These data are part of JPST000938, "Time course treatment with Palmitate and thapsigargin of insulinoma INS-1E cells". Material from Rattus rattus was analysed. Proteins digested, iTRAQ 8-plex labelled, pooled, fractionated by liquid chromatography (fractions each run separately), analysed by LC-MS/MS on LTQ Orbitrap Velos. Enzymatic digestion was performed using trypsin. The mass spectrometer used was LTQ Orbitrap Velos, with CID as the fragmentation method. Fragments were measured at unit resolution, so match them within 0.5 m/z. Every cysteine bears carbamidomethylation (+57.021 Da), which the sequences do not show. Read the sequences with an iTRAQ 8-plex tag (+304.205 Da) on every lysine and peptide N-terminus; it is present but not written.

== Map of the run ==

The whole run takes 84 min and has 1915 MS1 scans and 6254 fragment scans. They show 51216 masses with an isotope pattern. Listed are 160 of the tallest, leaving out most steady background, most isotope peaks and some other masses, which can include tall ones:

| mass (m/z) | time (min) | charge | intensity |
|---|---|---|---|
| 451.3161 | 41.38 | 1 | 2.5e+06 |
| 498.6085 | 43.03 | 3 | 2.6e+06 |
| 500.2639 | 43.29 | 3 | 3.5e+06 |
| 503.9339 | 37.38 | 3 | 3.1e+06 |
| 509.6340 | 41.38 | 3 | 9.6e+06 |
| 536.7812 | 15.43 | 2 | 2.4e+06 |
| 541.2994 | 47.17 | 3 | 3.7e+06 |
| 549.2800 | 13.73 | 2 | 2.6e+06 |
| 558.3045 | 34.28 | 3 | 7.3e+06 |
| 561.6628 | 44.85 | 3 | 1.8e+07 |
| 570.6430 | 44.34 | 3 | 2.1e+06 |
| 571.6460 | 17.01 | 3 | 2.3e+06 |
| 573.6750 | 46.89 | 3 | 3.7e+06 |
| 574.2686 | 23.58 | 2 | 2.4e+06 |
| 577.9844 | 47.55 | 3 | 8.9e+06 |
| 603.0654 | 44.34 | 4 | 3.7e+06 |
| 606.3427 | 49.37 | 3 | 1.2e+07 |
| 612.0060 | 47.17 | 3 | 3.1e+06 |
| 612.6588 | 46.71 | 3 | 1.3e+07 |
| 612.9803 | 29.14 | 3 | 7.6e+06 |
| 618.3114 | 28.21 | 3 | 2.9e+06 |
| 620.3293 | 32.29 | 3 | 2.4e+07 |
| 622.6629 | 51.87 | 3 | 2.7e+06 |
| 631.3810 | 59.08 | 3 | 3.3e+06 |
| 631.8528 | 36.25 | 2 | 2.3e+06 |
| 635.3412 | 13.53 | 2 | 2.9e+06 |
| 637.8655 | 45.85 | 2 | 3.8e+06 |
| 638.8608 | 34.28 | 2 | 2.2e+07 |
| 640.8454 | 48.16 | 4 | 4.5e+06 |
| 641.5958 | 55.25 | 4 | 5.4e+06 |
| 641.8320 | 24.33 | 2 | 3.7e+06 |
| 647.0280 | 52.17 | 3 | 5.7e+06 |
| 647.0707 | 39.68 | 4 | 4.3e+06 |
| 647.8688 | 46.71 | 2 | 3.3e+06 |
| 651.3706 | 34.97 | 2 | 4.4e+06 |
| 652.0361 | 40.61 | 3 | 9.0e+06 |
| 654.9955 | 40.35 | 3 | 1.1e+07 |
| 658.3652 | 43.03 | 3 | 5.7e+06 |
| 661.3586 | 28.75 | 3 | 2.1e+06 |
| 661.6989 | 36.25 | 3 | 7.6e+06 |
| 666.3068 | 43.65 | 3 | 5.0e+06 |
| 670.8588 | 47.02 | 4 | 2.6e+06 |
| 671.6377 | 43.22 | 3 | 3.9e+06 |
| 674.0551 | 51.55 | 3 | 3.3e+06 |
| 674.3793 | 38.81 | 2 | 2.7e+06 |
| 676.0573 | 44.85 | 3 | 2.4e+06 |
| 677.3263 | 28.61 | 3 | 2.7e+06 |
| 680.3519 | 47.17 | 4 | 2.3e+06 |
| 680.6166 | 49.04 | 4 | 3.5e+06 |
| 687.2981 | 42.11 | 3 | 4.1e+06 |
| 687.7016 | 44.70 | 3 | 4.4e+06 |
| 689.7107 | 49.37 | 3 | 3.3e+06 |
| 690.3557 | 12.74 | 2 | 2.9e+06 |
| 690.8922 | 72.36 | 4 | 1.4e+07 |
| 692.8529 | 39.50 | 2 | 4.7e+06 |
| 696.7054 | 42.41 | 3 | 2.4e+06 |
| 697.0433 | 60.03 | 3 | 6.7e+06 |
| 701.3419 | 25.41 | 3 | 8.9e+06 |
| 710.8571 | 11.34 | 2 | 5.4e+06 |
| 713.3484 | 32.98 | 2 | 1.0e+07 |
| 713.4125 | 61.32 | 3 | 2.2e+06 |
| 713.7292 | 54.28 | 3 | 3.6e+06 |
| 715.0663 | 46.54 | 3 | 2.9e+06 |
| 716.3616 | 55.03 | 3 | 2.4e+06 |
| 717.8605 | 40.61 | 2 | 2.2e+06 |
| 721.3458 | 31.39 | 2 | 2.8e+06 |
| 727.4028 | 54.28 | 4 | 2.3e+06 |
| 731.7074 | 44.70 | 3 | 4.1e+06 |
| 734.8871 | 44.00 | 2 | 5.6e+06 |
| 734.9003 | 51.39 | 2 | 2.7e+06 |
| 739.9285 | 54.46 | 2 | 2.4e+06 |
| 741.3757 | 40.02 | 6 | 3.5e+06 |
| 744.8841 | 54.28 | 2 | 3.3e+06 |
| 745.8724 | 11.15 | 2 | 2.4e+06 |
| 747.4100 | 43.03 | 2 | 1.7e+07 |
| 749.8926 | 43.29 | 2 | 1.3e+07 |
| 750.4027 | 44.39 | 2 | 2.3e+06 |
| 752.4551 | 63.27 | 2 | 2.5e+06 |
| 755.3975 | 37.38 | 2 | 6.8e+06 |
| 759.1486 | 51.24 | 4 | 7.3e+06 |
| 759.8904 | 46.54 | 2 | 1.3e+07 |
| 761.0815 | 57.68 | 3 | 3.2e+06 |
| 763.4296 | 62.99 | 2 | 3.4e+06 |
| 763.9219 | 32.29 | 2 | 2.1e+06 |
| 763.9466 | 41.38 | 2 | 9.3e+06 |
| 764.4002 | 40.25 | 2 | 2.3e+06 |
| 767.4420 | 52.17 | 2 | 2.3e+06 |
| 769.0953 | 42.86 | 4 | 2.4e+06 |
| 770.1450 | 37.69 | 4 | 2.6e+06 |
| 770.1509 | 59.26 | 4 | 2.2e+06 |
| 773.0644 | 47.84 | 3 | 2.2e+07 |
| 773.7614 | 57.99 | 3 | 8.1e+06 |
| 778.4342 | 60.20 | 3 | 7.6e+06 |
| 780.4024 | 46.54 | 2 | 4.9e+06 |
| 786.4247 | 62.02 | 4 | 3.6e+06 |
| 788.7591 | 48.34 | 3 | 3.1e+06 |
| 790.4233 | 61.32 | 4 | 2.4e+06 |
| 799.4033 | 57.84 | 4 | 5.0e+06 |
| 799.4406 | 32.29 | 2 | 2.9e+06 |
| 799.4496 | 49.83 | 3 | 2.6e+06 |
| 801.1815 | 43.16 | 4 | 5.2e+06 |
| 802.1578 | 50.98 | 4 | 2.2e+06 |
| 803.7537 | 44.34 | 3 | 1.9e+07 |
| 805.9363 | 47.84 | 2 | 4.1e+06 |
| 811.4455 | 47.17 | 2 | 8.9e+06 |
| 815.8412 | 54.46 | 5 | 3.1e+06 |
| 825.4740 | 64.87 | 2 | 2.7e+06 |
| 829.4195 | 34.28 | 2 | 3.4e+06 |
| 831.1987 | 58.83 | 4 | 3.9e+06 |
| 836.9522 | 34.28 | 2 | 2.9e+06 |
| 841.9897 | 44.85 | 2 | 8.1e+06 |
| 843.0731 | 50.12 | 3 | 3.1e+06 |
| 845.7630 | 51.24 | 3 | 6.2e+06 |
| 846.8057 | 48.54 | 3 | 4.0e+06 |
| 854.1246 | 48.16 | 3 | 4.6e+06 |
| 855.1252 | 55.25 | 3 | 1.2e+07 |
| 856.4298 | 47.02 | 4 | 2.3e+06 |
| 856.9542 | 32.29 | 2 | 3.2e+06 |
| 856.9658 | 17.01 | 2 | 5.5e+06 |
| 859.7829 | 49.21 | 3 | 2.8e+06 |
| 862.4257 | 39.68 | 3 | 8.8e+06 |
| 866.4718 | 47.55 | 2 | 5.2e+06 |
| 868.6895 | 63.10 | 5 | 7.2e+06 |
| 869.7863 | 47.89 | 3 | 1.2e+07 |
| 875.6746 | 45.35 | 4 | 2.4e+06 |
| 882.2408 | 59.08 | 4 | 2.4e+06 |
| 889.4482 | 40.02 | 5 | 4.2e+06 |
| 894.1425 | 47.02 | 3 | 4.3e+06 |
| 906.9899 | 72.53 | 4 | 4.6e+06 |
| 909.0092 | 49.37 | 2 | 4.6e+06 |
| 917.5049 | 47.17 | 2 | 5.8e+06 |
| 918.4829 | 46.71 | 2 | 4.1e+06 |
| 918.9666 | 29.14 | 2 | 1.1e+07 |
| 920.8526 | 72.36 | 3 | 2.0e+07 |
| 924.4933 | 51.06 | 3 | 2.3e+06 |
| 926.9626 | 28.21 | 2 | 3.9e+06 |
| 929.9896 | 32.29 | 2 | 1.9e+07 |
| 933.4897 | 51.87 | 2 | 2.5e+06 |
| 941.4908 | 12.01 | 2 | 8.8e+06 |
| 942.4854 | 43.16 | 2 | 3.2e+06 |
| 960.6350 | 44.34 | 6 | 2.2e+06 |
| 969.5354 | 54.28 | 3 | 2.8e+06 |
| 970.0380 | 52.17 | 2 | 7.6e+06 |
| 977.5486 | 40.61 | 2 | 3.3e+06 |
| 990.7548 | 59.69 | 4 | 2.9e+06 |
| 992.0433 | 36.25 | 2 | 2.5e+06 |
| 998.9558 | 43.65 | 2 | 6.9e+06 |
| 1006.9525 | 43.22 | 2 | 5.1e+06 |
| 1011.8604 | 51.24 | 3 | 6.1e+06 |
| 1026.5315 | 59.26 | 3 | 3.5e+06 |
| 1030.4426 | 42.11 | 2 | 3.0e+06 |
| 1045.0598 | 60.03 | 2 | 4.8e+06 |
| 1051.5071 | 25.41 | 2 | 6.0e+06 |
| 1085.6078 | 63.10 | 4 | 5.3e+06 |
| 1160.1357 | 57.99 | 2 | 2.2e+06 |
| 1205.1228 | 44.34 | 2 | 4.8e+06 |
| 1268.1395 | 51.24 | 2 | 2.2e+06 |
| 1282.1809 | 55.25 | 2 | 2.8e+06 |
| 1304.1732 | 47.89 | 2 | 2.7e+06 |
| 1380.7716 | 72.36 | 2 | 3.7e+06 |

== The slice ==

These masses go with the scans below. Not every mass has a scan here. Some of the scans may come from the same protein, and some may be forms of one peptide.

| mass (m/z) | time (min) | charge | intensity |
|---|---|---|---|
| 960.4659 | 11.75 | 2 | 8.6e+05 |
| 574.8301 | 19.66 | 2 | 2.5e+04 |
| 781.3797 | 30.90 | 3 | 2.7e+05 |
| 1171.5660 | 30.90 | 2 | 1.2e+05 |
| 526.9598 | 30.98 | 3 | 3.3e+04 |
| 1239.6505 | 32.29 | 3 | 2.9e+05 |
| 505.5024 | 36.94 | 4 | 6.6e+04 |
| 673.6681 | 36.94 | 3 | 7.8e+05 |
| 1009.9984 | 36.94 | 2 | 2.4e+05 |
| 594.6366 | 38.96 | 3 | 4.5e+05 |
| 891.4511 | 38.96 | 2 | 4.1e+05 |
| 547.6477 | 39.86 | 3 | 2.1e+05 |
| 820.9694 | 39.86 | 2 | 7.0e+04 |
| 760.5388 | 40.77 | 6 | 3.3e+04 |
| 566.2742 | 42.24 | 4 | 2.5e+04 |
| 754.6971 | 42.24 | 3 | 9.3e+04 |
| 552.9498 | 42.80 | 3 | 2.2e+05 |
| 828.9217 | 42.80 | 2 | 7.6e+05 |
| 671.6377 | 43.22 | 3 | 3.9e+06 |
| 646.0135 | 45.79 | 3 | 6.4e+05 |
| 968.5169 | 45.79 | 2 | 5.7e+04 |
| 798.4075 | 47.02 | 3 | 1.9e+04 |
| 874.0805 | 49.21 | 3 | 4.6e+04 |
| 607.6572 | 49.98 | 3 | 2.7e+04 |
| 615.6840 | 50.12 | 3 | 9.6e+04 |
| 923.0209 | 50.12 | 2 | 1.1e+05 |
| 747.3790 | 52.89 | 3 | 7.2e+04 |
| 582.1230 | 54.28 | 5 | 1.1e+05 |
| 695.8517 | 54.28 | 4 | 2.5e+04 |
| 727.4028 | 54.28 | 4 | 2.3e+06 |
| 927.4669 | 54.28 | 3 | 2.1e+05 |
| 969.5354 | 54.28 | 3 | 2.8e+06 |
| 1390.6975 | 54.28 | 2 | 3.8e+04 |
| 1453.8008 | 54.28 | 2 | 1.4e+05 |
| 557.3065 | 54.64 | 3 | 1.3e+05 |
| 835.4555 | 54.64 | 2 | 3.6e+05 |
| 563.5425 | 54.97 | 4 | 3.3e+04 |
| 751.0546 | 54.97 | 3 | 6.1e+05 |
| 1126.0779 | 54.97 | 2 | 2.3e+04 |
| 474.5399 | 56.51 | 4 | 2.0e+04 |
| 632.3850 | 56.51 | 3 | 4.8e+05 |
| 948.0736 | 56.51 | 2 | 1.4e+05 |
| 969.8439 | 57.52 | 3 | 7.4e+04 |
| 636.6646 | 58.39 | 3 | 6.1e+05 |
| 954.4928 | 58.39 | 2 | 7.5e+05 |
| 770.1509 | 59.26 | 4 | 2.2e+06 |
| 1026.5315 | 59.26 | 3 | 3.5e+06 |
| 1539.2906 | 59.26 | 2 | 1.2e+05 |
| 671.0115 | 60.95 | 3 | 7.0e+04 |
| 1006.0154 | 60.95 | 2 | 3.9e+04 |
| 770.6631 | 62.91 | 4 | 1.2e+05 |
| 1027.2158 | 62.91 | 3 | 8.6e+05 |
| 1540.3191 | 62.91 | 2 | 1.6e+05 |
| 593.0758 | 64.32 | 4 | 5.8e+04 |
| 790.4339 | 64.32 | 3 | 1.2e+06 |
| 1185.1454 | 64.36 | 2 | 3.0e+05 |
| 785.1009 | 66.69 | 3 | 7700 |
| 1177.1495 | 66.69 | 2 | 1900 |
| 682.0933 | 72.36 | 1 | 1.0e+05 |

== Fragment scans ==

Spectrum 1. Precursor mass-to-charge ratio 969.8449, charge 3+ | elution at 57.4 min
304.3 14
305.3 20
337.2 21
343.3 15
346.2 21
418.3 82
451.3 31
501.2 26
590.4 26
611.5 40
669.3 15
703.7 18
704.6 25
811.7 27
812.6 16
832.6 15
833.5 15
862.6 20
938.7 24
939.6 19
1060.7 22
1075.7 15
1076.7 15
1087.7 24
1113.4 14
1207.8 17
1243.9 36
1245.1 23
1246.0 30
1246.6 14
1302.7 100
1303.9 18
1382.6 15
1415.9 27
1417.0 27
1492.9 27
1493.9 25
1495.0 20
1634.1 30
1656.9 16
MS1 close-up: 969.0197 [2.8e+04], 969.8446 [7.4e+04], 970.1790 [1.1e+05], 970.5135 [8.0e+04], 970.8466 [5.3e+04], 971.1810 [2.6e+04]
Best hit: ITALEDISTEDGDRLYSLCK, confident, 99%
Labelled peaks:
418.3,b1
451.3,y1
590.4,b3
611.5,y2
703.7,b4
811.7,y4
812.6,y4 M+1
832.6,b5
1060.7,b7
1087.7,y6
1243.9,y7
1246.0,y19^2
1415.9,y9
1417.0,y9 M+1
1492.9,b11
1493.9,b11 M+1

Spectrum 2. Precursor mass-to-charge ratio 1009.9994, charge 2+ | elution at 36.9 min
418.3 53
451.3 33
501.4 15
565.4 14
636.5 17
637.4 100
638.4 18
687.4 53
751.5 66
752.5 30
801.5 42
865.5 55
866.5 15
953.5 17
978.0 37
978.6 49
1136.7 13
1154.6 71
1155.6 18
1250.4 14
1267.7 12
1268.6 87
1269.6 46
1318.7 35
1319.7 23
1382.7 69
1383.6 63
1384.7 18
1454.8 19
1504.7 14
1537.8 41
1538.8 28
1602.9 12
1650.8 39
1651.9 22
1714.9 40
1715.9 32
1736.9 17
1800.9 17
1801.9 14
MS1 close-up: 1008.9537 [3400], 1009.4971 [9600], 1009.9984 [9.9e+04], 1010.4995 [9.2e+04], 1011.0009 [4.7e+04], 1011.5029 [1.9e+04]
Best hit: IM[Oxidation]ADNPSW[Dioxidation]DGEK, probable, 90%
Labelled peaks:
418.3,b1
451.3,y1
565.4,b2
636.5,b3
637.4,y3
638.4,y3 M+1
751.5,b4
801.5,y11^2
865.5,b5
866.5,b5 M+1
953.5,y5-NH3
1136.7,y7-H2O
1154.6,y7
1155.6,y7 M+1
1267.7,b8
1268.6,y8
1269.6,y8 M+1
1382.7,b9
1383.6,y9
1384.7,y9 M+1
1454.8,y10

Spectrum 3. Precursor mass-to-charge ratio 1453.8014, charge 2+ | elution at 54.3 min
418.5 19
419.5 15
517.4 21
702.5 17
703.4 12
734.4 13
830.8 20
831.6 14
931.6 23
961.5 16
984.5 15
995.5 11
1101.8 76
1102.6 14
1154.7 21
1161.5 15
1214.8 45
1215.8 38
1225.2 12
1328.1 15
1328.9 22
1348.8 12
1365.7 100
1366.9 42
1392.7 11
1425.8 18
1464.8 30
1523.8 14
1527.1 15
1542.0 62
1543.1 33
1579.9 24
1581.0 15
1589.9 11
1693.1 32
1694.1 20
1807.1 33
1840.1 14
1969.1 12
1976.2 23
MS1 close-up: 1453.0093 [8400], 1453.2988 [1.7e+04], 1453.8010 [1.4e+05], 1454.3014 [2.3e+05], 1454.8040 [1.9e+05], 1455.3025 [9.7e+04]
Best hit: LVGQGATAVLLDVPNSEGETEAK, confident, 99%
Labelled peaks:
418.5,b1
517.4,b2
702.5,b4
830.8,b6
831.6,b6 M+1
931.6,b7
984.5,b8-H2O
1101.8,b9
1102.6,b9 M+1
1154.7,y8
1214.8,b10
1215.8,b10 M+1
1348.8,y10-NH3
1365.7,y10
1366.9,y10 M+1
1425.8,b12-NH3
1464.8,y11
1542.0,b13
1543.1,b13 M+1
1579.9,y12
1581.0,y12 M+1
1693.1,y13
1694.1,y13 M+1
1840.1,b16
1969.1,b17
1976.2,y16

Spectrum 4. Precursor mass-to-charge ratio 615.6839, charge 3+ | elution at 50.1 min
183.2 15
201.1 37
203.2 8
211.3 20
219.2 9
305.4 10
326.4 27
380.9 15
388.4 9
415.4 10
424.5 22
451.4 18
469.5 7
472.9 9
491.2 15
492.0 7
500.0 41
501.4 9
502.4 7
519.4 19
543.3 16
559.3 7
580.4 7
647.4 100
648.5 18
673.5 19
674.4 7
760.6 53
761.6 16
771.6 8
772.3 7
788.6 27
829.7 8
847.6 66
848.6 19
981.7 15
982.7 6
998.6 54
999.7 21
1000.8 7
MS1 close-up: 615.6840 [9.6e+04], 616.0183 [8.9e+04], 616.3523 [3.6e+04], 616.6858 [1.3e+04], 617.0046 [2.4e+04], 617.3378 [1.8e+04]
Best hit: TLQISPLDNGDLVR, confident, 99%
Labelled peaks:
380.9,b4^2
424.5,b5^2
451.4,y8^2
472.9,b6^2
500.0,y9^2
501.4,b2-H2O
519.4,b2
543.3,y10^2
559.3,y5
647.4,b3
648.5,b3 M+1
673.5,y6
674.4,y6 M+1
760.6,b4
761.6,b4 M+1
788.6,y7
847.6,b5
848.6,b5 M+1
998.6,y9
999.7,y9 M+1

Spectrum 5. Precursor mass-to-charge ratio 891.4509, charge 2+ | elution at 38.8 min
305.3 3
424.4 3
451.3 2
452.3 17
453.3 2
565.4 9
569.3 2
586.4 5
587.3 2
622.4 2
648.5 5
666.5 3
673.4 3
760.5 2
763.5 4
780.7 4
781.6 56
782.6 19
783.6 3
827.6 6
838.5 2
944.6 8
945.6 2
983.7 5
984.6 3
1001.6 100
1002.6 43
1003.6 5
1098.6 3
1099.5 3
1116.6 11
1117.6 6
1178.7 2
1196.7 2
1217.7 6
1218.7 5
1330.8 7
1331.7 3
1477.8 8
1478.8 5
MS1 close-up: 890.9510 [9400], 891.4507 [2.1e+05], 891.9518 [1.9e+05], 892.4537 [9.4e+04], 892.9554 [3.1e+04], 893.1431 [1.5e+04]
Best hit: FLTN[Deamidated]GPSSSPGQER, confident, 99%
Labelled peaks:
424.4,a1
452.3,b1
453.3,b1 M+1
565.4,b2
569.3,y5-NH3
586.4,y5
587.3,y5 M+1
648.5,b3-H2O
666.5,b3
673.4,y6
760.5,y7
763.5,b4-H2O
781.6,b4
782.6,b4 M+1
838.5,b5
944.6,y9
945.6,y9 M+1
983.7,y10-H2O
1001.6,y10
1002.6,y10 M+1
1098.6,y11-H2O
1099.5,y11-NH3
1116.6,y11
1117.6,y11 M+1
1178.7,b9-H2O
1196.7,b9
1217.7,y12
1218.7,y12 M+1
1330.8,y13
1331.7,y13 M+1
1478.8,b12

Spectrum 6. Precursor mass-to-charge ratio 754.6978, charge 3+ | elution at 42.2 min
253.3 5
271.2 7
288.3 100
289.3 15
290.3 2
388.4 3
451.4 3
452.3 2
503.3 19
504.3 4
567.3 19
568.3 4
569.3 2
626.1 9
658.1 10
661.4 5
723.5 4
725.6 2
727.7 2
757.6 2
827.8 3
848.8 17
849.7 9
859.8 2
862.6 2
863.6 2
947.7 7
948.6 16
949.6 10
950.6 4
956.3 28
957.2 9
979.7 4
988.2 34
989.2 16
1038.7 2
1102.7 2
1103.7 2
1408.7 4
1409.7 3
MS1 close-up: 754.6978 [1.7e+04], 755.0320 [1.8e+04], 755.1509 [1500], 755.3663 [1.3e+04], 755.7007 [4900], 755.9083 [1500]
Best hit: M[Oxidation]DSREYPDAQGFAADIR, probable, 90%
Labelled peaks:
271.2,y2-NH3
288.3,y2
567.3,b2
568.3,b2 M+1
658.1,b8^2
757.6,b10^2
848.8,y15^2
859.8,b12^2
948.6,y9
949.6,y9 M+1
988.2,b15^2
1102.7,b6

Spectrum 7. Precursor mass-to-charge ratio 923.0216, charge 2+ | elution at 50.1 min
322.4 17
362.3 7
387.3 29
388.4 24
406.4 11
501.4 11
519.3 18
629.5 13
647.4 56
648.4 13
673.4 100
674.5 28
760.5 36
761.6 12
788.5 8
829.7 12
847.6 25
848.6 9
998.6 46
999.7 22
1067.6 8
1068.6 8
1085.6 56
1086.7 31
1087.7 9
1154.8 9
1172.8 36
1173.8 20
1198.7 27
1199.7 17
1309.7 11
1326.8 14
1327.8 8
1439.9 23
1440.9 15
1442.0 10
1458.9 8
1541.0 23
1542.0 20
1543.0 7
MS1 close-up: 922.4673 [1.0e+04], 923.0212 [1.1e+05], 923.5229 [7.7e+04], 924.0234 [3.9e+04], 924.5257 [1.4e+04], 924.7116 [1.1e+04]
Same neutral mass as scan 4, in a different charge state and at about the same time. Recurring here: scan 4's b2, b3, b4, b5, y6, y7 and y9.
Best hit: TLQISPLDNGDLVR, confident, 99%
Labelled peaks:
387.3,y3
406.4,b1
501.4,b2-H2O
519.3,b2
629.5,b3-H2O
647.4,b3
648.4,b3 M+1
673.4,y6
674.5,y6 M+1
760.5,b4
761.6,b4 M+1
788.5,y7
829.7,b5-H2O
847.6,b5
848.6,b5 M+1
998.6,y9
999.7,y9 M+1
1067.6,y10-H2O
1085.6,y10
1086.7,y10 M+1
1154.8,b8-H2O
1172.8,b8
1173.8,b8 M+1
1198.7,y11
1199.7,y11 M+1
1309.7,y12-NH3
1326.8,y12
1327.8,y12 M+1
1439.9,y13
1440.9,y13 M+1
1458.9,b11

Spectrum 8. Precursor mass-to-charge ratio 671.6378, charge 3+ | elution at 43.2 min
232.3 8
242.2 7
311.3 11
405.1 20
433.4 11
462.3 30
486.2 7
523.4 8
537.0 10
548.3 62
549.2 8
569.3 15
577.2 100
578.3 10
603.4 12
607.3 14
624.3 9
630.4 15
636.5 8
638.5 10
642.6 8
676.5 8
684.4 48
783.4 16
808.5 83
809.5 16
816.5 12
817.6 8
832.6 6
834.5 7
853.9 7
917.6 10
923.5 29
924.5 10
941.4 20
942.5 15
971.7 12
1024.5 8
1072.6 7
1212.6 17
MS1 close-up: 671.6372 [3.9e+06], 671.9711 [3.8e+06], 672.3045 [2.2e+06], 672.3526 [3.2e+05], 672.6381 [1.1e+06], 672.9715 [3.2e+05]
Best hit: unknown

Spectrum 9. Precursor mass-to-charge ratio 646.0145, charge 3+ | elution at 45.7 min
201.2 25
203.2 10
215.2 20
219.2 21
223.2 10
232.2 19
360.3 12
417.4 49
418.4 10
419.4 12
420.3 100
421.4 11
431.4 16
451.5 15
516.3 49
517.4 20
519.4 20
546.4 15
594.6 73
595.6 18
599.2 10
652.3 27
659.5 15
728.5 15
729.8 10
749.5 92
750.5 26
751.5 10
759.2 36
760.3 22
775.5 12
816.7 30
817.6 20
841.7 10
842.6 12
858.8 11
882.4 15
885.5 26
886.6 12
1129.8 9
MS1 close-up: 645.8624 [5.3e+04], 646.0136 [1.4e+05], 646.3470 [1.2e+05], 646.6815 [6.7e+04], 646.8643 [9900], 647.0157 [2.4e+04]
Best hit: DVDDATLSRLELER, confident, 99%
Labelled peaks:
417.4,y3
418.4,y3 M+1
420.3,b1
421.4,b1 M+1
519.4,b2
546.4,y4
594.6,y10^2
652.3,y11^2
659.5,y5
749.5,b4
750.5,b4 M+1
759.2,y13^2
885.5,y7-NH3
886.6,y7-NH3 M+1

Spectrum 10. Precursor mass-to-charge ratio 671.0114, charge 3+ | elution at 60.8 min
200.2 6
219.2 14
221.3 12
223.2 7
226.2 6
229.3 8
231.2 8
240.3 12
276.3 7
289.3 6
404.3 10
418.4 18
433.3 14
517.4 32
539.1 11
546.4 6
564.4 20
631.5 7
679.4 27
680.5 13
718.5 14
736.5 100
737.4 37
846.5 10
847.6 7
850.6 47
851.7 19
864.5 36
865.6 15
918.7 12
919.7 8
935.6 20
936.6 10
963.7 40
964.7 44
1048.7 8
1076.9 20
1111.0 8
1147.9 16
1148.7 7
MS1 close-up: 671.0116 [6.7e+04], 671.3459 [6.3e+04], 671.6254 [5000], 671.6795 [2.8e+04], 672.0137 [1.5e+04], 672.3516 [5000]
Best hit: LVDW[Dioxidation]LLAQGDCQTR, probable, 85%
Labelled peaks:
276.3,y2
404.3,y3
418.4,b1
517.4,b2
539.1,b6^2
546.4,y4-H2O
564.4,y4
679.4,y5
680.5,y5 M+1
718.5,y6-H2O
736.5,y6
737.4,y6 M+1
846.5,y7-H2O
847.6,y7-H2O M+1
850.6,b4
851.7,b4 M+1
864.5,y7
865.6,y7 M+1
935.6,y8
936.6,y8 M+1
963.7,b5
1048.7,y9
1076.9,b6
1147.9,b7
1148.7,b7 M+1

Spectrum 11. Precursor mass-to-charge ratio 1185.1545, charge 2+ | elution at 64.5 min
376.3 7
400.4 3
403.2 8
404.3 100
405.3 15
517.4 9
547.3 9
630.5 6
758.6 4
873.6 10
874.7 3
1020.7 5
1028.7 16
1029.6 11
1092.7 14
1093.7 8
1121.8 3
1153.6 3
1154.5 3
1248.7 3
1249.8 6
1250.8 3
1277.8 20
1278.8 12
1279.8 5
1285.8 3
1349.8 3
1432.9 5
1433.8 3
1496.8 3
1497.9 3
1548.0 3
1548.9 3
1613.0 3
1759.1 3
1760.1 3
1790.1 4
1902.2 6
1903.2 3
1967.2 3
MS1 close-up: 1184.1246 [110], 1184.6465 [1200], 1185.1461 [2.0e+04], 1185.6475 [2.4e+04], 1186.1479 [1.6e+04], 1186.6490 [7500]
Best hit: VILQDFTGVPAVVDFAAM[Oxidation]R, probable, 90%
Labelled peaks:
376.3,a1
404.3,b1
405.3,b1 M+1
517.4,b2
630.5,b3
758.6,b4
873.6,b5
874.7,b5 M+1
1020.7,b6
1092.7,y10
1121.8,b7
1248.7,y12
1249.8,a9
1277.8,b9
1278.8,b9 M+1
1349.8,y13
1496.8,y14
1497.9,y14 M+1
1759.1,b14
1760.1,b14 M+1

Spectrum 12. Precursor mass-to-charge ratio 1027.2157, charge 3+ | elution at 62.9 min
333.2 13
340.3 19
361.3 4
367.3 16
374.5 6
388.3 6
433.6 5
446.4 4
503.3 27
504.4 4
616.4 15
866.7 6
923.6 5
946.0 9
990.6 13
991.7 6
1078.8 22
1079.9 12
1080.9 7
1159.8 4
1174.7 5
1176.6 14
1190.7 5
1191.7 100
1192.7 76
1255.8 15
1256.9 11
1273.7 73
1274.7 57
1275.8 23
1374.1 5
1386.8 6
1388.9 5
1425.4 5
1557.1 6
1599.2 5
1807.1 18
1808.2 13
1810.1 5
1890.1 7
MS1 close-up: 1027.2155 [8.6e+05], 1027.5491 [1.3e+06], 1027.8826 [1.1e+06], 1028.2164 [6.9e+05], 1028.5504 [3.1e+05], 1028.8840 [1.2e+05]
Best hit: SNLVGM[Oxidation]GVIPLEYLPGETADSLGLTGR, probable, 90%
Labelled peaks:
333.2,y3
388.3,b5^2
446.4,y4
503.3,y5
504.4,y5 M+1
616.4,y6
990.6,y10
991.7,y10 M+1
1078.8,b8
1159.8,y12-NH3
1174.7,b9-NH3
1176.6,y12
1191.7,b9
1192.7,b9 M+1
1255.8,y13-H2O
1256.9,y13-H2O M+1
1273.7,y13
1274.7,y13 M+1
1386.8,y14
1807.1,b14
1808.2,b14 M+1

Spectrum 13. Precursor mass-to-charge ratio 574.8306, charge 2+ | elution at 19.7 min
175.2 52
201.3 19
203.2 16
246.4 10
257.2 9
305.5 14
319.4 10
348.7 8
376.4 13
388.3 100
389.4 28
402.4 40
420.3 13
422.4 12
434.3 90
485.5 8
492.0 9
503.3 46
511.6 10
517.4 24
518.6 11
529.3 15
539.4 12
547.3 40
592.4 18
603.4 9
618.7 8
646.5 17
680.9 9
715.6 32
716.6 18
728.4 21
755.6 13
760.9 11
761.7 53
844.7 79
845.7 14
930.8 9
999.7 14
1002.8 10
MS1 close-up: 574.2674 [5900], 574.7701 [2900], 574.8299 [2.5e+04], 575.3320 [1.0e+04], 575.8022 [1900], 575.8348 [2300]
Best hit: EIVDNVR, probable, 95%
Labelled peaks:
175.2,y1
257.2,y2-NH3
388.3,y3
389.4,y3 M+1
434.3,b1
503.3,y4
529.3,b2-H2O
547.3,b2
646.5,b3
715.6,y6
716.6,y6 M+1
761.7,b4

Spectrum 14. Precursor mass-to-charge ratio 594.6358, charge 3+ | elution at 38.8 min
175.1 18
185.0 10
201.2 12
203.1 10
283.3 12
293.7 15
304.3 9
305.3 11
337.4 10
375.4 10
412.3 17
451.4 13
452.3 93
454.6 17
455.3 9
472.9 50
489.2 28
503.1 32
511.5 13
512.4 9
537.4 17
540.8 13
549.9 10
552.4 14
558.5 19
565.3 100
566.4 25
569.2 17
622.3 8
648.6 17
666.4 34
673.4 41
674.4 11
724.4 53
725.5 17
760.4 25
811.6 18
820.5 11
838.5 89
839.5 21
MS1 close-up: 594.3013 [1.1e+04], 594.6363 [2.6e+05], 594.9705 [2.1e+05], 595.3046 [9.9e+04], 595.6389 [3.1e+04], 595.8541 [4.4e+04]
Same neutral mass as scan 5, in a different charge state and at about the same time. Shared peaks include scan 5's b1, b2, b3, b5, y6 and y7.
Best hit: FLTN[Deamidated]GPSSSPGQER, probable, 95%
Labelled peaks:
175.1,y1
293.7,y5^2
304.3,y2
452.3,b1
472.9,y9^2
489.2,y4
503.1,b7-H2O^2
537.4,a2
549.9,y11-H2O^2
565.3,b2
566.4,b2 M+1
666.4,b3
673.4,y6
674.4,y6 M+1
760.4,y7
820.5,b5-H2O
838.5,b5
839.5,b5 M+1

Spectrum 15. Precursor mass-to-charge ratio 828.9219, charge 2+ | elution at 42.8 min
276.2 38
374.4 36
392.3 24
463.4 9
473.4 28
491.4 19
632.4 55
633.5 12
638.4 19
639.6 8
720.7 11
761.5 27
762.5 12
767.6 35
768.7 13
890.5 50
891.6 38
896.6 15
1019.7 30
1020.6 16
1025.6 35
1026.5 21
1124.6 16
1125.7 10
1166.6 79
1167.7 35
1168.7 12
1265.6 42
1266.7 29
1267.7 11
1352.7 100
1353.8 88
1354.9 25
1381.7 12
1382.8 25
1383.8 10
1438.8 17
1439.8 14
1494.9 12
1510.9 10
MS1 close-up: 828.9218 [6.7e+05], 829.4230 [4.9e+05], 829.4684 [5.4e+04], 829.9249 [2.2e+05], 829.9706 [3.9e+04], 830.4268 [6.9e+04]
Best hit: SVFEEEVQETR, confident, 99%
Labelled peaks:
276.2,y2
392.3,b1
463.4,a2
473.4,b2-H2O
491.4,b2
632.4,y5
638.4,b3
761.5,y6
762.5,y6 M+1
767.6,b4
768.7,b4 M+1
890.5,y7
896.6,b5
1019.7,y8
1020.6,y8 M+1
1025.6,b6
1026.5,b6 M+1
1124.6,b7
1125.7,b7 M+1
1166.6,y9
1167.7,y9 M+1
1265.6,y10
1266.7,y10 M+1
1381.7,b9

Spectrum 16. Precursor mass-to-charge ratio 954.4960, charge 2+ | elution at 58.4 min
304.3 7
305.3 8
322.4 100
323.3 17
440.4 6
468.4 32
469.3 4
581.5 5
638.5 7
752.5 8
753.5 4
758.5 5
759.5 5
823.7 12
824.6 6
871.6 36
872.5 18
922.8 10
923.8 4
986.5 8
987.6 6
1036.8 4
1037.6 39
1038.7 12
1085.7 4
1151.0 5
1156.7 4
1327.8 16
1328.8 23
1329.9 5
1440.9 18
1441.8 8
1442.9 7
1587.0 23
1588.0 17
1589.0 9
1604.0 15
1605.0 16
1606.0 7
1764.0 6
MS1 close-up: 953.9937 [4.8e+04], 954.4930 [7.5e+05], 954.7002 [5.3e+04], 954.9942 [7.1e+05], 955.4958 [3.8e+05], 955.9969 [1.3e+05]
Best hit: YLGNAVDLSSFDFR, confident, 99%
Labelled peaks:
304.3,y2-H2O
305.3,y2-NH3
322.4,y2
440.4,a1
468.4,b1
469.3,b1 M+1
581.5,b2
638.5,b3
752.5,b4
753.5,b4 M+1
758.5,y6
823.7,b5
824.6,b5 M+1
871.6,y7
872.5,y7 M+1
922.8,b6
923.8,b6 M+1
986.5,y8
987.6,y8 M+1
1037.6,b7
1038.7,b7 M+1
1085.7,y9
1151.0,b8
1156.7,y10
1327.8,y12
1440.9,y13
1441.8,y13 M+1
1587.0,b12
1588.0,b12 M+1

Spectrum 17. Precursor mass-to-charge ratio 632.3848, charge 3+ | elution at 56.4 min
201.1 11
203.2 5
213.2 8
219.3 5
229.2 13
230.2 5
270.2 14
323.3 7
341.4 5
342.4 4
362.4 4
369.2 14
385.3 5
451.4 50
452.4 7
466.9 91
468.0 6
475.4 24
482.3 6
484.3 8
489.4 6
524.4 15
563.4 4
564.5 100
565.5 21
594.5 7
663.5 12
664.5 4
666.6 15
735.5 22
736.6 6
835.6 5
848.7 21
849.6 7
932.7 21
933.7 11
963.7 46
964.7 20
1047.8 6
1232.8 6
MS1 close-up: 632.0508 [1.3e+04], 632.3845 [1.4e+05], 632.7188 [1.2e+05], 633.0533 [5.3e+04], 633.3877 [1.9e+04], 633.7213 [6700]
Best hit: GLFIIDPN[Deamidated]GVIK, probable, 95%
Labelled peaks:
362.4,b1
451.4,y1
452.4,y1 M+1
466.9,y6^2
475.4,b2
482.3,b6^2
524.4,y7^2
564.5,y2
565.5,y2 M+1
594.5,a3
663.5,y3
664.5,y3 M+1
666.6,b10^2
735.5,b4
736.6,b4 M+1
835.6,y5
848.7,b5
849.6,b5 M+1
932.7,y6
933.7,y6 M+1
963.7,b6
964.7,b6 M+1
1047.8,y7
1232.8,b9

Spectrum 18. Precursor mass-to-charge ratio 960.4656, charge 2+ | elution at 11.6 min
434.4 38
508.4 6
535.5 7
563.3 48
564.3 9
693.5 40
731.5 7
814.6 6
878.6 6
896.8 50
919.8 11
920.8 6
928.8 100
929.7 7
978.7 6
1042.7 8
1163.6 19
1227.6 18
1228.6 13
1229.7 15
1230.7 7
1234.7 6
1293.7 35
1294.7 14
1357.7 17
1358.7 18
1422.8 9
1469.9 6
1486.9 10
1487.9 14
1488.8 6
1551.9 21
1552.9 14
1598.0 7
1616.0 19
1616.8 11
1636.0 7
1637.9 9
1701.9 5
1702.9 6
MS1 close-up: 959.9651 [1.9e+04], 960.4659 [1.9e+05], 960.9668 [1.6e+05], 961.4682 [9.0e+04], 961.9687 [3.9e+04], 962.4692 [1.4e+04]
Best hit: EEPAM[Oxidation]SM[Oxidation]DANGK, confident, 99%
Labelled peaks:
434.4,b1
508.4,y2
535.5,a2
563.3,b2
564.3,b2 M+1
693.5,y4
731.5,b4
878.6,b5
1042.7,y7
1227.6,b8
1228.6,b8 M+1
1357.7,y10
1486.9,y11

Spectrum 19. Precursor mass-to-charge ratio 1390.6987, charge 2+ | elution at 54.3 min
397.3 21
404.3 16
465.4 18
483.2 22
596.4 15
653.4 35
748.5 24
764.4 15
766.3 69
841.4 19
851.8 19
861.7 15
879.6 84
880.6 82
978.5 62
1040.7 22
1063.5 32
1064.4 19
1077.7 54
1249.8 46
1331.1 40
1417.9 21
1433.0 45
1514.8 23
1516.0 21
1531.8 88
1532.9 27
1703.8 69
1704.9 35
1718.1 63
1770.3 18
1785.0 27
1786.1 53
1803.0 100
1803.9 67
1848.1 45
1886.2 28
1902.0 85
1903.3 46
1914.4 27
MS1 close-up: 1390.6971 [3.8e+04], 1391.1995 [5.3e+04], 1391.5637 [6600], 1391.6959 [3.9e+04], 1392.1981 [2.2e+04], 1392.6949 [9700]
Best hit: CSTLLVVGDNSPAVEAVVECNSR, confident, 99%
Labelled peaks:
465.4,b1
653.4,b3
748.5,b4-H2O
764.4,y6
851.8,a5
861.7,b5-H2O
879.6,b5
978.5,b6
1063.5,y9
1064.4,y9 M+1
1077.7,b7
1249.8,b9
1417.9,y13
1514.8,y14-NH3
1516.0,y14-NH3 M+1
1531.8,y14
1532.9,y14 M+1
1703.8,y16
1704.9,y16 M+1
1718.1,b14
1785.0,y17-H2O
1803.0,y17
1803.9,y17 M+1
1902.0,y18

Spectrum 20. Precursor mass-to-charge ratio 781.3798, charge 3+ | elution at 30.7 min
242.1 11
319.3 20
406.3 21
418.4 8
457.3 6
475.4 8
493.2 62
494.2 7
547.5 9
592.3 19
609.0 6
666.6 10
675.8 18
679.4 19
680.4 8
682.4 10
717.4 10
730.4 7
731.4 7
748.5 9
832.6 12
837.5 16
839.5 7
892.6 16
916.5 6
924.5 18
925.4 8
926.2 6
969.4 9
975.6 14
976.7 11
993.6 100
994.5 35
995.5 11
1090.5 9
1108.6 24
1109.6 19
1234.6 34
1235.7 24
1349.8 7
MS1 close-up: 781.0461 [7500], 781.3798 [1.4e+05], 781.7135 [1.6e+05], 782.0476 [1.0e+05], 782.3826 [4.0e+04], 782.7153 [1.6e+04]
Best hit: LETEDTPGSPSSASSVSSGSR, confident, 99%
Labelled peaks:
319.3,y3
406.3,y4
418.4,b1
475.4,y5-H2O
493.2,y5
494.2,y5 M+1
547.5,b2
592.3,y6
666.6,b10^2 or y15-H2O^2
675.8,y15^2
679.4,y7
680.4,y7 M+1
748.5,y8-H2O
832.6,b14^2
837.5,y9
892.6,b5
916.5,b16-H2O^2
924.5,y10
969.4,b17^2
975.6,b6-H2O
993.6,b6
994.5,b6 M+1
1090.5,b7
1108.6,y12
1109.6,y12 M+1
1234.6,b9
1235.7,b9 M+1
1349.8,y15

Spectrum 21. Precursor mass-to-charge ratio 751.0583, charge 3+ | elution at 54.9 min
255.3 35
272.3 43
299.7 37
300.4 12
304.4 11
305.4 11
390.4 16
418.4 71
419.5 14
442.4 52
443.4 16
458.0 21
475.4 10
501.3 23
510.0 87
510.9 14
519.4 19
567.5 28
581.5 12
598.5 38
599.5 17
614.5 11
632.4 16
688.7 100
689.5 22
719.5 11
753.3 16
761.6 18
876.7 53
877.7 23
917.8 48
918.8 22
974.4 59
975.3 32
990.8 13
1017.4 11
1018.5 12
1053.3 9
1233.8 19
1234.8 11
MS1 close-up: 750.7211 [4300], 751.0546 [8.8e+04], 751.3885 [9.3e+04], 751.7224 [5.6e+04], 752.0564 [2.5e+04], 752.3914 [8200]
Best hit: LTLEDLEDSW[Dioxidation]DRGIPR, probable, 85%
Labelled peaks:
255.3,y2-NH3
272.3,y2
299.7,y5^2
390.4,a1
418.4,b1
419.5,b1 M+1
442.4,y4
443.4,y4 M+1
510.0,y8^2
519.4,b2
567.5,y9^2
581.5,y5-NH3
598.5,y5
599.5,y5 M+1
614.5,b3-H2O
688.7,y11^2
761.6,b4
876.7,b5
877.7,b5 M+1
917.8,y15^2
990.8,b14^2
1018.5,y8
1233.8,b8
1234.8,b8 M+1

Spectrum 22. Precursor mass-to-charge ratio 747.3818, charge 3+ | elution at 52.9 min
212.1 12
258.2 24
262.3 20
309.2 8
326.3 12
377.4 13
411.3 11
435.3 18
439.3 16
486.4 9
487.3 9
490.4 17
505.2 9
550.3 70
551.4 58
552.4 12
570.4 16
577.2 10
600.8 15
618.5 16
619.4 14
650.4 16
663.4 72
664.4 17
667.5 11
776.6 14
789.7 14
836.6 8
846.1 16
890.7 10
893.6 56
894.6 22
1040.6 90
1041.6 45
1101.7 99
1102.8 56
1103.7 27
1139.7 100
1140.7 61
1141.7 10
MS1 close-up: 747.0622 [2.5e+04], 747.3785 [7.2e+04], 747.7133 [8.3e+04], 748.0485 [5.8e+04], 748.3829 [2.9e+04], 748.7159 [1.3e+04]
Best hit: NASGDSGFVPNNILDIM[Oxidation]R, confident, 99%
Labelled peaks:
435.3,y3
490.4,b2
550.3,y4
570.4,b9^2
600.8,y10^2
663.4,y5
664.4,y5 M+1
776.6,y6
789.7,b13^2
836.6,b6
846.1,b14^2
890.7,y7
893.6,b7
894.6,b7 M+1
1040.6,b8
1041.6,b8 M+1
1101.7,y9
1102.8,y9 M+1
1139.7,b9
1140.7,b9 M+1

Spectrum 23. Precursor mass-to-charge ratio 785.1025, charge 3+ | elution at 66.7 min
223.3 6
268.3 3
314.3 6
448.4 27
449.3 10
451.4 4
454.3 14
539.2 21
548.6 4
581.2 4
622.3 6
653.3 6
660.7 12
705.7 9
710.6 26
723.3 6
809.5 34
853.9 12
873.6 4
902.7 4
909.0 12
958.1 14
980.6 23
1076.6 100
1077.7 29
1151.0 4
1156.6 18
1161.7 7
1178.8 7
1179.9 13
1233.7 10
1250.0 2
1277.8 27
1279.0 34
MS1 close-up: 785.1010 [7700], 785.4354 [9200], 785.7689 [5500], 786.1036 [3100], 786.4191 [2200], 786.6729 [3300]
Compared with scan 11, the neutral mass is about 16.01 Da lighter. The peaks in common include scan 11's b5 and b9. Shifted by that mass: that scan's y10 to 1076.6.
Best hit: VILQDFTGVPAVVDFAAMR, probable, 90%
Labelled peaks:
448.4,y4
449.3,y4 M+1
539.2,y10^2
710.6,y6
809.5,y7
853.9,y16-H2O^2 or y16-NH3^2
873.6,b5
1076.6,y10
1077.7,y10 M+1
1161.7,b8-NH3
1178.8,b8
1277.8,b9

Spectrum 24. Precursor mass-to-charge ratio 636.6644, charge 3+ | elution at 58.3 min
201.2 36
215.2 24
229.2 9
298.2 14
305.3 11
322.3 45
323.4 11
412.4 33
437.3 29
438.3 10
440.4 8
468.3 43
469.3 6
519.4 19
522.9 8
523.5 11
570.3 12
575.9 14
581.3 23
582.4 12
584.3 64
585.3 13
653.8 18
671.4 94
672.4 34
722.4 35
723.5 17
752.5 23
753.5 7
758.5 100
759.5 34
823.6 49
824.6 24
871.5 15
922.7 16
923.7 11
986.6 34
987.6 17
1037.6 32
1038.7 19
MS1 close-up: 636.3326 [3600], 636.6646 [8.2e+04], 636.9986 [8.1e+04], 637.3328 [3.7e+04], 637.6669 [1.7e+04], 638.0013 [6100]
Same neutral mass as scan 16, at another charge and at about the same time. Recurring here: that scan's b4, b5, b6, b7, y2, y6, y7 and y8.
Best hit: YLGNAVDLSSFDFR, confident, 99%
Labelled peaks:
305.3,y2-NH3
322.3,y2
412.4,b5^2
437.3,y3
438.3,y3 M+1
440.4,a1
468.3,b1
469.3,b1 M+1
519.4,b7^2
575.9,b8^2
581.3,b2
582.4,b2 M+1
584.3,y4
585.3,y4 M+1
653.8,b10-H2O^2
671.4,y5
672.4,y5 M+1
752.5,b4
753.5,b4 M+1
758.5,y6
759.5,y6 M+1
823.6,b5
824.6,b5 M+1
871.5,y7
922.7,b6
923.7,b6 M+1
986.6,y8
987.6,y8 M+1
1037.6,b7
1038.7,b7 M+1

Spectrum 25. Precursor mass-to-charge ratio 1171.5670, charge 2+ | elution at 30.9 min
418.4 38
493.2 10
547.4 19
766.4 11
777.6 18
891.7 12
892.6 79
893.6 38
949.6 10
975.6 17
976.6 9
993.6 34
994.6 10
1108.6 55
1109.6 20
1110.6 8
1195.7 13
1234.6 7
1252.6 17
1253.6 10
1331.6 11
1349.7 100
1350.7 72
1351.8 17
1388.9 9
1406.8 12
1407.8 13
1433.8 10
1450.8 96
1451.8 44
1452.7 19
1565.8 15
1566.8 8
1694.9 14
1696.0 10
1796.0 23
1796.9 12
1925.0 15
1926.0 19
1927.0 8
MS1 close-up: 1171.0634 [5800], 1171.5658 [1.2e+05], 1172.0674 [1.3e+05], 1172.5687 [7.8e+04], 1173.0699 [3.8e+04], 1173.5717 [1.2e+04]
Same neutral mass as scan 20, in a different charge state and at about the same time. Shared peaks include scan 20's b1, b2, b5, b6, y5, y12 and y15.
Best hit: LETEDTPGSPSSASSVSSGSR, confident, 99%
Labelled peaks:
418.4,b1
493.2,y5
547.4,b2
766.4,y8
777.6,b4
892.6,b5
893.6,b5 M+1
975.6,b6-H2O
976.6,b6-H2O M+1
993.6,b6
994.6,b6 M+1
1108.6,y12
1109.6,y12 M+1
1195.7,y13
1252.6,y14
1253.6,y14 M+1
1331.6,b10 or y15-H2O
1349.7,y15
1350.7,y15 M+1
1433.8,y16-NH3
1450.8,y16
1451.8,y16 M+1
1565.8,y17
1566.8,y17 M+1
1694.9,y18
1696.0,y18 M+1
1796.0,y19
1796.9,y19 M+1
1925.0,y20
1926.0,y20 M+1

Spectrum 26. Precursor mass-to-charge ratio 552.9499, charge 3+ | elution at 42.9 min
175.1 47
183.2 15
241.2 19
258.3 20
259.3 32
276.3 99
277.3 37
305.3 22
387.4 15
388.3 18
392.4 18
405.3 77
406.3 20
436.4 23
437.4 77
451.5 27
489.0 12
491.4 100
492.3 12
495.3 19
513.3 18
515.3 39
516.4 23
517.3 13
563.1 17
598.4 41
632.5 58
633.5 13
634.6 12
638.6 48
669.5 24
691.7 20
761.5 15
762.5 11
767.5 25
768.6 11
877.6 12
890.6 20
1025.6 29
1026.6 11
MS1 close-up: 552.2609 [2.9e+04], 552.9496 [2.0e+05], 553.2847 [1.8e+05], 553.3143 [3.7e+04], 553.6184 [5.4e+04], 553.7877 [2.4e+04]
Same neutral mass as scan 15, in a different charge state and at about the same time. Recurring here: that scan's b2, b3, b4, b6, y2, y5, y6 and y7.
Best hit: SVFEEEVQETR, confident, 99%
Labelled peaks:
175.1,y1
258.3,y2-H2O
259.3,y2-NH3
276.3,y2
387.4,y3-H2O
388.3,y3-NH3
392.4,b1
405.3,y3
406.3,y3 M+1
491.4,b2
492.3,b2 M+1
513.3,b6^2
563.1,b7^2
632.5,y5
638.6,b3
691.7,b9^2
761.5,y6
767.5,b4
768.6,b4 M+1
890.6,y7
1025.6,b6
1026.6,b6 M+1

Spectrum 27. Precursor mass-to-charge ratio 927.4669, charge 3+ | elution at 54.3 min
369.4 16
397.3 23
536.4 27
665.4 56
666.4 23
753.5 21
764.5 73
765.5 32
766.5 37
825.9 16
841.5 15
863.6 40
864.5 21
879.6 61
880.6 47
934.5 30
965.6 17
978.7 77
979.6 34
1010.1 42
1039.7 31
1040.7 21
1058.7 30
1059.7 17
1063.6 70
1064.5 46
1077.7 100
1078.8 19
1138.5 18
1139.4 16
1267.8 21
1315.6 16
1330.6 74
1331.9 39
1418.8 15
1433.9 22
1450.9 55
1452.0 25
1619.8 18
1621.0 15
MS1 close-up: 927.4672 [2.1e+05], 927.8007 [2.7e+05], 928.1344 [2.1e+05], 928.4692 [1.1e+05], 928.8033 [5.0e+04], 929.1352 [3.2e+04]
The same neutral mass as scan 19, in a different charge state and at about the same time. The peaks in common include that scan's b5, b6, b7, y6 and y9.
Best hit: CSTLLVVGDNSPAVEAVVECNSR, confident, 99%
Labelled peaks:
536.4,y4
665.4,y5
666.4,y5 M+1
764.5,y6
765.5,y6 M+1
766.5,y14^2 or b4
863.6,y7
864.5,y7 M+1
879.6,b5
934.5,y8
978.7,b6
979.6,b6 M+1
1058.7,b18^2
1063.6,y9
1064.5,y9 M+1
1077.7,b7
1078.8,b7 M+1
1330.6,y12
1433.9,b11-NH3
1450.9,b11
1452.0,b11 M+1

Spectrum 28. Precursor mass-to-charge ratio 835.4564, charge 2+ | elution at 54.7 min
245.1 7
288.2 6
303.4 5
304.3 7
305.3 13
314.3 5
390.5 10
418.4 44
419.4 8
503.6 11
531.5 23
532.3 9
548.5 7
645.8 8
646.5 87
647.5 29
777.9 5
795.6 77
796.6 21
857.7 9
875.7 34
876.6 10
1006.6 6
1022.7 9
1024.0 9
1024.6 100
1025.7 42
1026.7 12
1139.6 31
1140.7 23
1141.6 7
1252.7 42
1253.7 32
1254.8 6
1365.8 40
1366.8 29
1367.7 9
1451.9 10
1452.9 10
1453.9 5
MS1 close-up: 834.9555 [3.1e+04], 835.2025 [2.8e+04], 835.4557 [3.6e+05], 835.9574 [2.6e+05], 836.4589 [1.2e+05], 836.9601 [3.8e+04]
Best hit: LLDGGDFVSLSSR, probable, 90%
Labelled peaks:
245.1,y2-NH3
390.5,a1
418.4,b1
419.4,b1 M+1
503.6,a2
531.5,b2
532.3,b2 M+1
646.5,b3
647.5,b3 M+1
795.6,y7
796.6,y7 M+1
857.7,b6-H2O
875.7,b6
876.6,b6 M+1
1006.6,y10-H2O
1022.7,b7
1024.6,y10
1025.7,y10 M+1
1139.6,y11
1140.7,y11 M+1
1252.7,y12
1253.7,y12 M+1

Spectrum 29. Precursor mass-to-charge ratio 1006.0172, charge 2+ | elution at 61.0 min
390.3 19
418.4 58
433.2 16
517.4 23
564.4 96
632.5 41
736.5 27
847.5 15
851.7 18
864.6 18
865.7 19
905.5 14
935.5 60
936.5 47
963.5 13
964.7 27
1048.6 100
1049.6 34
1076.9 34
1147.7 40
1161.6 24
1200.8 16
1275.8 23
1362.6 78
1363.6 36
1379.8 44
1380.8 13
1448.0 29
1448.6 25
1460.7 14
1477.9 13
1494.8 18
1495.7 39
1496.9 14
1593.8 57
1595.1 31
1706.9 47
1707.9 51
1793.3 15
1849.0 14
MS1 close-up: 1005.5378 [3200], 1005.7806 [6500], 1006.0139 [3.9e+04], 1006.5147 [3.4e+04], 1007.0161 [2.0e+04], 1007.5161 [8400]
The same neutral mass as scan 10, in a different charge state and at about the same time. The peaks in common include scan 10's b5, b6, b7, y4, y6, y7, y8 and y9.
Best hit: LVDW[Dioxidation]LLAQGDCQTR, probable, 90%
Labelled peaks:
390.3,a1
418.4,b1
517.4,b2
564.4,y4
632.5,b3
736.5,y6
847.5,y7-NH3
864.6,y7
935.5,y8
963.5,b5
1048.6,y9
1049.6,y9 M+1
1076.9,b6
1147.7,b7
1161.6,y10
1275.8,b8
1379.8,y11
1380.8,y11 M+1
1448.0,b10
1494.8,y12
1593.8,y13

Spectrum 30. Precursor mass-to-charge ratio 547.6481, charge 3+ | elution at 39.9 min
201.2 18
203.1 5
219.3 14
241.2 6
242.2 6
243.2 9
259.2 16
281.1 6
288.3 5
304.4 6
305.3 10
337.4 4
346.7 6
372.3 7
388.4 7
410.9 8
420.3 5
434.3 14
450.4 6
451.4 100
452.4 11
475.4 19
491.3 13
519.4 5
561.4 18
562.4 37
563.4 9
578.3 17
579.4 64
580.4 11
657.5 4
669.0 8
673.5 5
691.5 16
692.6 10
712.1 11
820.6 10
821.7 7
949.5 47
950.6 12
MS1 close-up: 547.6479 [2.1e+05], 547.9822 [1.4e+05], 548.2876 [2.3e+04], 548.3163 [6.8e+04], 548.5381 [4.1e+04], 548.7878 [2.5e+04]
Best hit: DASLEELQK, confident, 99%
Labelled peaks:
337.4,b4-H2O^2
410.9,b5^2
420.3,b1
434.3,y1-NH3
451.4,y1
452.4,y1 M+1
475.4,b6^2
491.3,b2
561.4,y2-H2O
562.4,y2-NH3
563.4,y2-NH3 M+1
578.3,b3
579.4,y2
580.4,y2 M+1
673.5,b4-H2O
691.5,b4
820.6,b5
949.5,b6

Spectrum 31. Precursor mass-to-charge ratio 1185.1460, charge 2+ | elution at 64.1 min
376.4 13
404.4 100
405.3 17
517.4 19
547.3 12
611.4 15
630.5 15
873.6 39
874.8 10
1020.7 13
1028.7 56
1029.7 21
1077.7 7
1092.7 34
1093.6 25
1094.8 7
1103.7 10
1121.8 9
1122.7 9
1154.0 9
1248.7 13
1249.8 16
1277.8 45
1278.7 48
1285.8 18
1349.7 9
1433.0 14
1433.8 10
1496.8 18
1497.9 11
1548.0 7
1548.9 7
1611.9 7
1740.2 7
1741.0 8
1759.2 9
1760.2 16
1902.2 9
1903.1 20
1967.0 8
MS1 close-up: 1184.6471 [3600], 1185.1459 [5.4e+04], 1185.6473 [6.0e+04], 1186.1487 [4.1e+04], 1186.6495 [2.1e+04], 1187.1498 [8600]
The same precursor as scan 11 and at about the same time. The peaks in common include scan 11's b6, b7, b9, b14, y10, y12, y13 and y14.
Best hit: VILQDFTGVPAVVDFAAM[Oxidation]R, confident, 99%
Labelled peaks:
376.4,a1
404.4,b1
405.3,b1 M+1
517.4,b2
547.3,y10^2
611.4,y5
630.5,b3
873.6,b5
1020.7,b6
1092.7,y10
1093.6,y10 M+1
1103.7,b7-H2O
1121.8,b7
1248.7,y12
1249.8,a9
1277.8,b9
1349.7,y13
1496.8,y14
1497.9,y14 M+1
1611.9,y15
1759.2,b14

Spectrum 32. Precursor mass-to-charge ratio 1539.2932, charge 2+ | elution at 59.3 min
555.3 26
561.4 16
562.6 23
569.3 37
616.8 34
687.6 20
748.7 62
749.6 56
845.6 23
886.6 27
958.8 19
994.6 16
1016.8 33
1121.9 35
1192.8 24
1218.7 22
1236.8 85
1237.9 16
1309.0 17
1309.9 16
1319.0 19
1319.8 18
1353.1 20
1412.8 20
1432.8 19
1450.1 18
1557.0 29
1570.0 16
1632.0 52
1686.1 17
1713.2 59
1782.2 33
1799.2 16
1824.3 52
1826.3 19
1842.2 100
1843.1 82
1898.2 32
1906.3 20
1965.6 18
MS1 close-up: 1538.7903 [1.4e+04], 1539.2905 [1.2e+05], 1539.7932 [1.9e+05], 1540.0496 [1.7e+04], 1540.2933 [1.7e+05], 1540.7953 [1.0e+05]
Best hit: DTINPLYDETFRYEISESLLAQR, probable, 90%
Labelled peaks:
687.6,y6
748.7,b4
845.6,b5
886.6,y8-NH3
958.8,b6
1016.8,y9
1121.9,b7
1218.7,b8-H2O
1236.8,b8
1237.9,b8 M+1
1309.0,y11
1309.9,y11 M+1
1353.1,b20^2
1450.1,b10-NH3
1713.2,y14
1842.2,y15
1843.1,y15 M+1

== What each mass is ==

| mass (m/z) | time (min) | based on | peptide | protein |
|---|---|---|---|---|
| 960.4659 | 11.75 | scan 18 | EEPAM[Oxidation]SM[Oxidation]DANGK | Copb2 |
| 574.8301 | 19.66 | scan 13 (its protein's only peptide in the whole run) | EIVDNVR | Top2b (rests on one peptide) |
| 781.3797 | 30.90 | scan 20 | LETEDTPGSPSSASSVSSGSR | Lmnb2 |
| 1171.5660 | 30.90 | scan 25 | LETEDTPGSPSSASSVSSGSR | Lmnb2 |
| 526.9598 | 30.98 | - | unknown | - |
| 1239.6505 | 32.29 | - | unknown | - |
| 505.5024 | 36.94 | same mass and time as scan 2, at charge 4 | IM[Oxidation]ADNPSW[Dioxidation]DGEK | Prpf8 |
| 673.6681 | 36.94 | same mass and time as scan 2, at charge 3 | IM[Oxidation]ADNPSW[Dioxidation]DGEK | Prpf8 |
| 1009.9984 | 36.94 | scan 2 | IM[Oxidation]ADNPSW[Dioxidation]DGEK | Prpf8 |
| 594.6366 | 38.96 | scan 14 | FLTN[Deamidated]GPSSSPGQER | Myh14 |
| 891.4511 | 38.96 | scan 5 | FLTN[Deamidated]GPSSSPGQER | Myh14 |
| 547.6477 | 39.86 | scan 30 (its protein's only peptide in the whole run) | DASLEELQK | Stmn3 (rests on one peptide) |
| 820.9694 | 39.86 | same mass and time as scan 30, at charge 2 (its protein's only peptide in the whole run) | DASLEELQK | Stmn3 (rests on one peptide) |
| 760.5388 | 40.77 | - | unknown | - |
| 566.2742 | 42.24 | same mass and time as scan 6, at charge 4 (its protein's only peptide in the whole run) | M[Oxidation]DSREYPDAQGFAADIR | Brd3 (rests on one peptide) |
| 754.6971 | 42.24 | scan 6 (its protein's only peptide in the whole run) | M[Oxidation]DSREYPDAQGFAADIR | Brd3 (rests on one peptide) |
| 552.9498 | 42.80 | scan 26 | SVFEEEVQETR | Lmnb2 |
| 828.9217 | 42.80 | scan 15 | SVFEEEVQETR | Lmnb2 |
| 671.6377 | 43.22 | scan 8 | unknown | - |
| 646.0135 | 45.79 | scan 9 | DVDDATLSRLELER | Prph |
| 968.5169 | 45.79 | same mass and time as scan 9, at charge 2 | DVDDATLSRLELER | Prph |
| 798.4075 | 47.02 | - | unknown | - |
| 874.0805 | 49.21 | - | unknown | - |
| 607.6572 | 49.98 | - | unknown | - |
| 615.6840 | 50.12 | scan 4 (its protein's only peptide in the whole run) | TLQISPLDNGDLVR | Ptpn6 (rests on one peptide) |
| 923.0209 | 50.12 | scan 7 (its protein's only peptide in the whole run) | TLQISPLDNGDLVR | Ptpn6 (rests on one peptide) |
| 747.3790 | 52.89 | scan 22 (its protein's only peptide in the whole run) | NASGDSGFVPNNILDIM[Oxidation]R | Eps8 (rests on one peptide) |
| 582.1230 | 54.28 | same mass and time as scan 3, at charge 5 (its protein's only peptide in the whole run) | LVGQGATAVLLDVPNSEGETEAK | Hsd17b10 (rests on one peptide) |
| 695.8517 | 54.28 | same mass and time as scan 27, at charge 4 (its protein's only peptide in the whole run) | CSTLLVVGDNSPAVEAVVECNSR | Ndrg3 (rests on one peptide) |
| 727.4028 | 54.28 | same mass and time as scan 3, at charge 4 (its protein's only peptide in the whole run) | LVGQGATAVLLDVPNSEGETEAK | Hsd17b10 (rests on one peptide) |
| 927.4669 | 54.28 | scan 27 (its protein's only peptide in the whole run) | CSTLLVVGDNSPAVEAVVECNSR | Ndrg3 (rests on one peptide) |
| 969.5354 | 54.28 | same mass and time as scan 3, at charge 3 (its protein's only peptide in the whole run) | LVGQGATAVLLDVPNSEGETEAK | Hsd17b10 (rests on one peptide) |
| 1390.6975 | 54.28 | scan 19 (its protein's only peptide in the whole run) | CSTLLVVGDNSPAVEAVVECNSR | Ndrg3 (rests on one peptide) |
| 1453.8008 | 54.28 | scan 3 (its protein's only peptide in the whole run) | LVGQGATAVLLDVPNSEGETEAK | Hsd17b10 (rests on one peptide) |
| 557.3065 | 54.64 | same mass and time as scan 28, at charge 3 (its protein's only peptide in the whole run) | LLDGGDFVSLSSR | Eeig1 (rests on one peptide) |
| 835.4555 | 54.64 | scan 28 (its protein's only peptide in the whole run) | LLDGGDFVSLSSR | Eeig1 (rests on one peptide) |
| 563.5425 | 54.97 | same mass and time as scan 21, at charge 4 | LTLEDLEDSW[Dioxidation]DRGIPR | Prpf8 |
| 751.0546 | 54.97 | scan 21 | LTLEDLEDSW[Dioxidation]DRGIPR | Prpf8 |
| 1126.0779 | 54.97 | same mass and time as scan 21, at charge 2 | LTLEDLEDSW[Dioxidation]DRGIPR | Prpf8 |
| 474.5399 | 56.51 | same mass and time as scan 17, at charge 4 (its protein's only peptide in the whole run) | GLFIIDPN[Deamidated]GVIK | Prdx3 (rests on one peptide) |
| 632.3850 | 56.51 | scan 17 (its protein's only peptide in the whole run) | GLFIIDPN[Deamidated]GVIK | Prdx3 (rests on one peptide) |
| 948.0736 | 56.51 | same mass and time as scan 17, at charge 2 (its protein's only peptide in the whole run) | GLFIIDPN[Deamidated]GVIK | Prdx3 (rests on one peptide) |
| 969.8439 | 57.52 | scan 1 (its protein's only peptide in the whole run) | ITALEDISTEDGDRLYSLCK | Zw10 (rests on one peptide) |
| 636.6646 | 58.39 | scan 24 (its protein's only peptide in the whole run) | YLGNAVDLSSFDFR | RCG46680, isoform CRA_b (A6IY09) (rests on one peptide) |
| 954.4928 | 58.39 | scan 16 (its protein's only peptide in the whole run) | YLGNAVDLSSFDFR | RCG46680, isoform CRA_b (A6IY09) (rests on one peptide) |
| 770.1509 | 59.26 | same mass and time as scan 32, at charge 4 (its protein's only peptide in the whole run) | DTINPLYDETFRYEISESLLAQR | Sytl4 (rests on one peptide) |
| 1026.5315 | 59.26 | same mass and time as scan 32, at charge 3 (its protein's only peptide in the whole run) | DTINPLYDETFRYEISESLLAQR | Sytl4 (rests on one peptide) |
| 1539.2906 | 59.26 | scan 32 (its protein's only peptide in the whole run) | DTINPLYDETFRYEISESLLAQR | Sytl4 (rests on one peptide) |
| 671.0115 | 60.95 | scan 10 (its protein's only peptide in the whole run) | LVDW[Dioxidation]LLAQGDCQTR | Prex1 (rests on one peptide) |
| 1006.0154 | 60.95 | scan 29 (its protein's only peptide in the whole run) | LVDW[Dioxidation]LLAQGDCQTR | Prex1 (rests on one peptide) |
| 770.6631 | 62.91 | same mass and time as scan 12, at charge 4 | SNLVGM[Oxidation]GVIPLEYLPGETADSLGLTGR | Aco1 |
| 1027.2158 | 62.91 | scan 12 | SNLVGM[Oxidation]GVIPLEYLPGETADSLGLTGR | Aco1 |
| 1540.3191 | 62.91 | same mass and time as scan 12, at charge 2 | SNLVGM[Oxidation]GVIPLEYLPGETADSLGLTGR | Aco1 |
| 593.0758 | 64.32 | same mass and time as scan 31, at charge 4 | VILQDFTGVPAVVDFAAM[Oxidation]R | Aco1 |
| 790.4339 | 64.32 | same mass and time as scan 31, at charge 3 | VILQDFTGVPAVVDFAAM[Oxidation]R | Aco1 |
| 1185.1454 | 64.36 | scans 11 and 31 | VILQDFTGVPAVVDFAAM[Oxidation]R | Aco1 |
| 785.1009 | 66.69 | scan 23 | VILQDFTGVPAVVDFAAMR | Aco1 |
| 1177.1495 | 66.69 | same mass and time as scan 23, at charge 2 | VILQDFTGVPAVVDFAAMR | Aco1 |
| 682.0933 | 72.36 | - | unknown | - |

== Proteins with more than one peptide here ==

- Scans 2 and 21: 2 peptides of Pre-mRNA-processing-splicing factor 8 (Prpf8, G3V6H2, Rattus norvegicus). These scans cover residues 1403-1418 and 2199-2210 of its 2335 residues.
- Scans 11, 12, 23 and 31: 2 peptides of Cytoplasmic aconitate hydratase (Aco1, Q63270, Rattus norvegicus). These scans cover residues 83-101 and 806-832 of its 889 residues.
- Scans 15, 20, 25 and 26: 2 peptides of Lamin B2 (Lmnb2, D3ZLC1, Rattus norvegicus). These scans cover residues 220-230 and 439-459 of its 640 residues.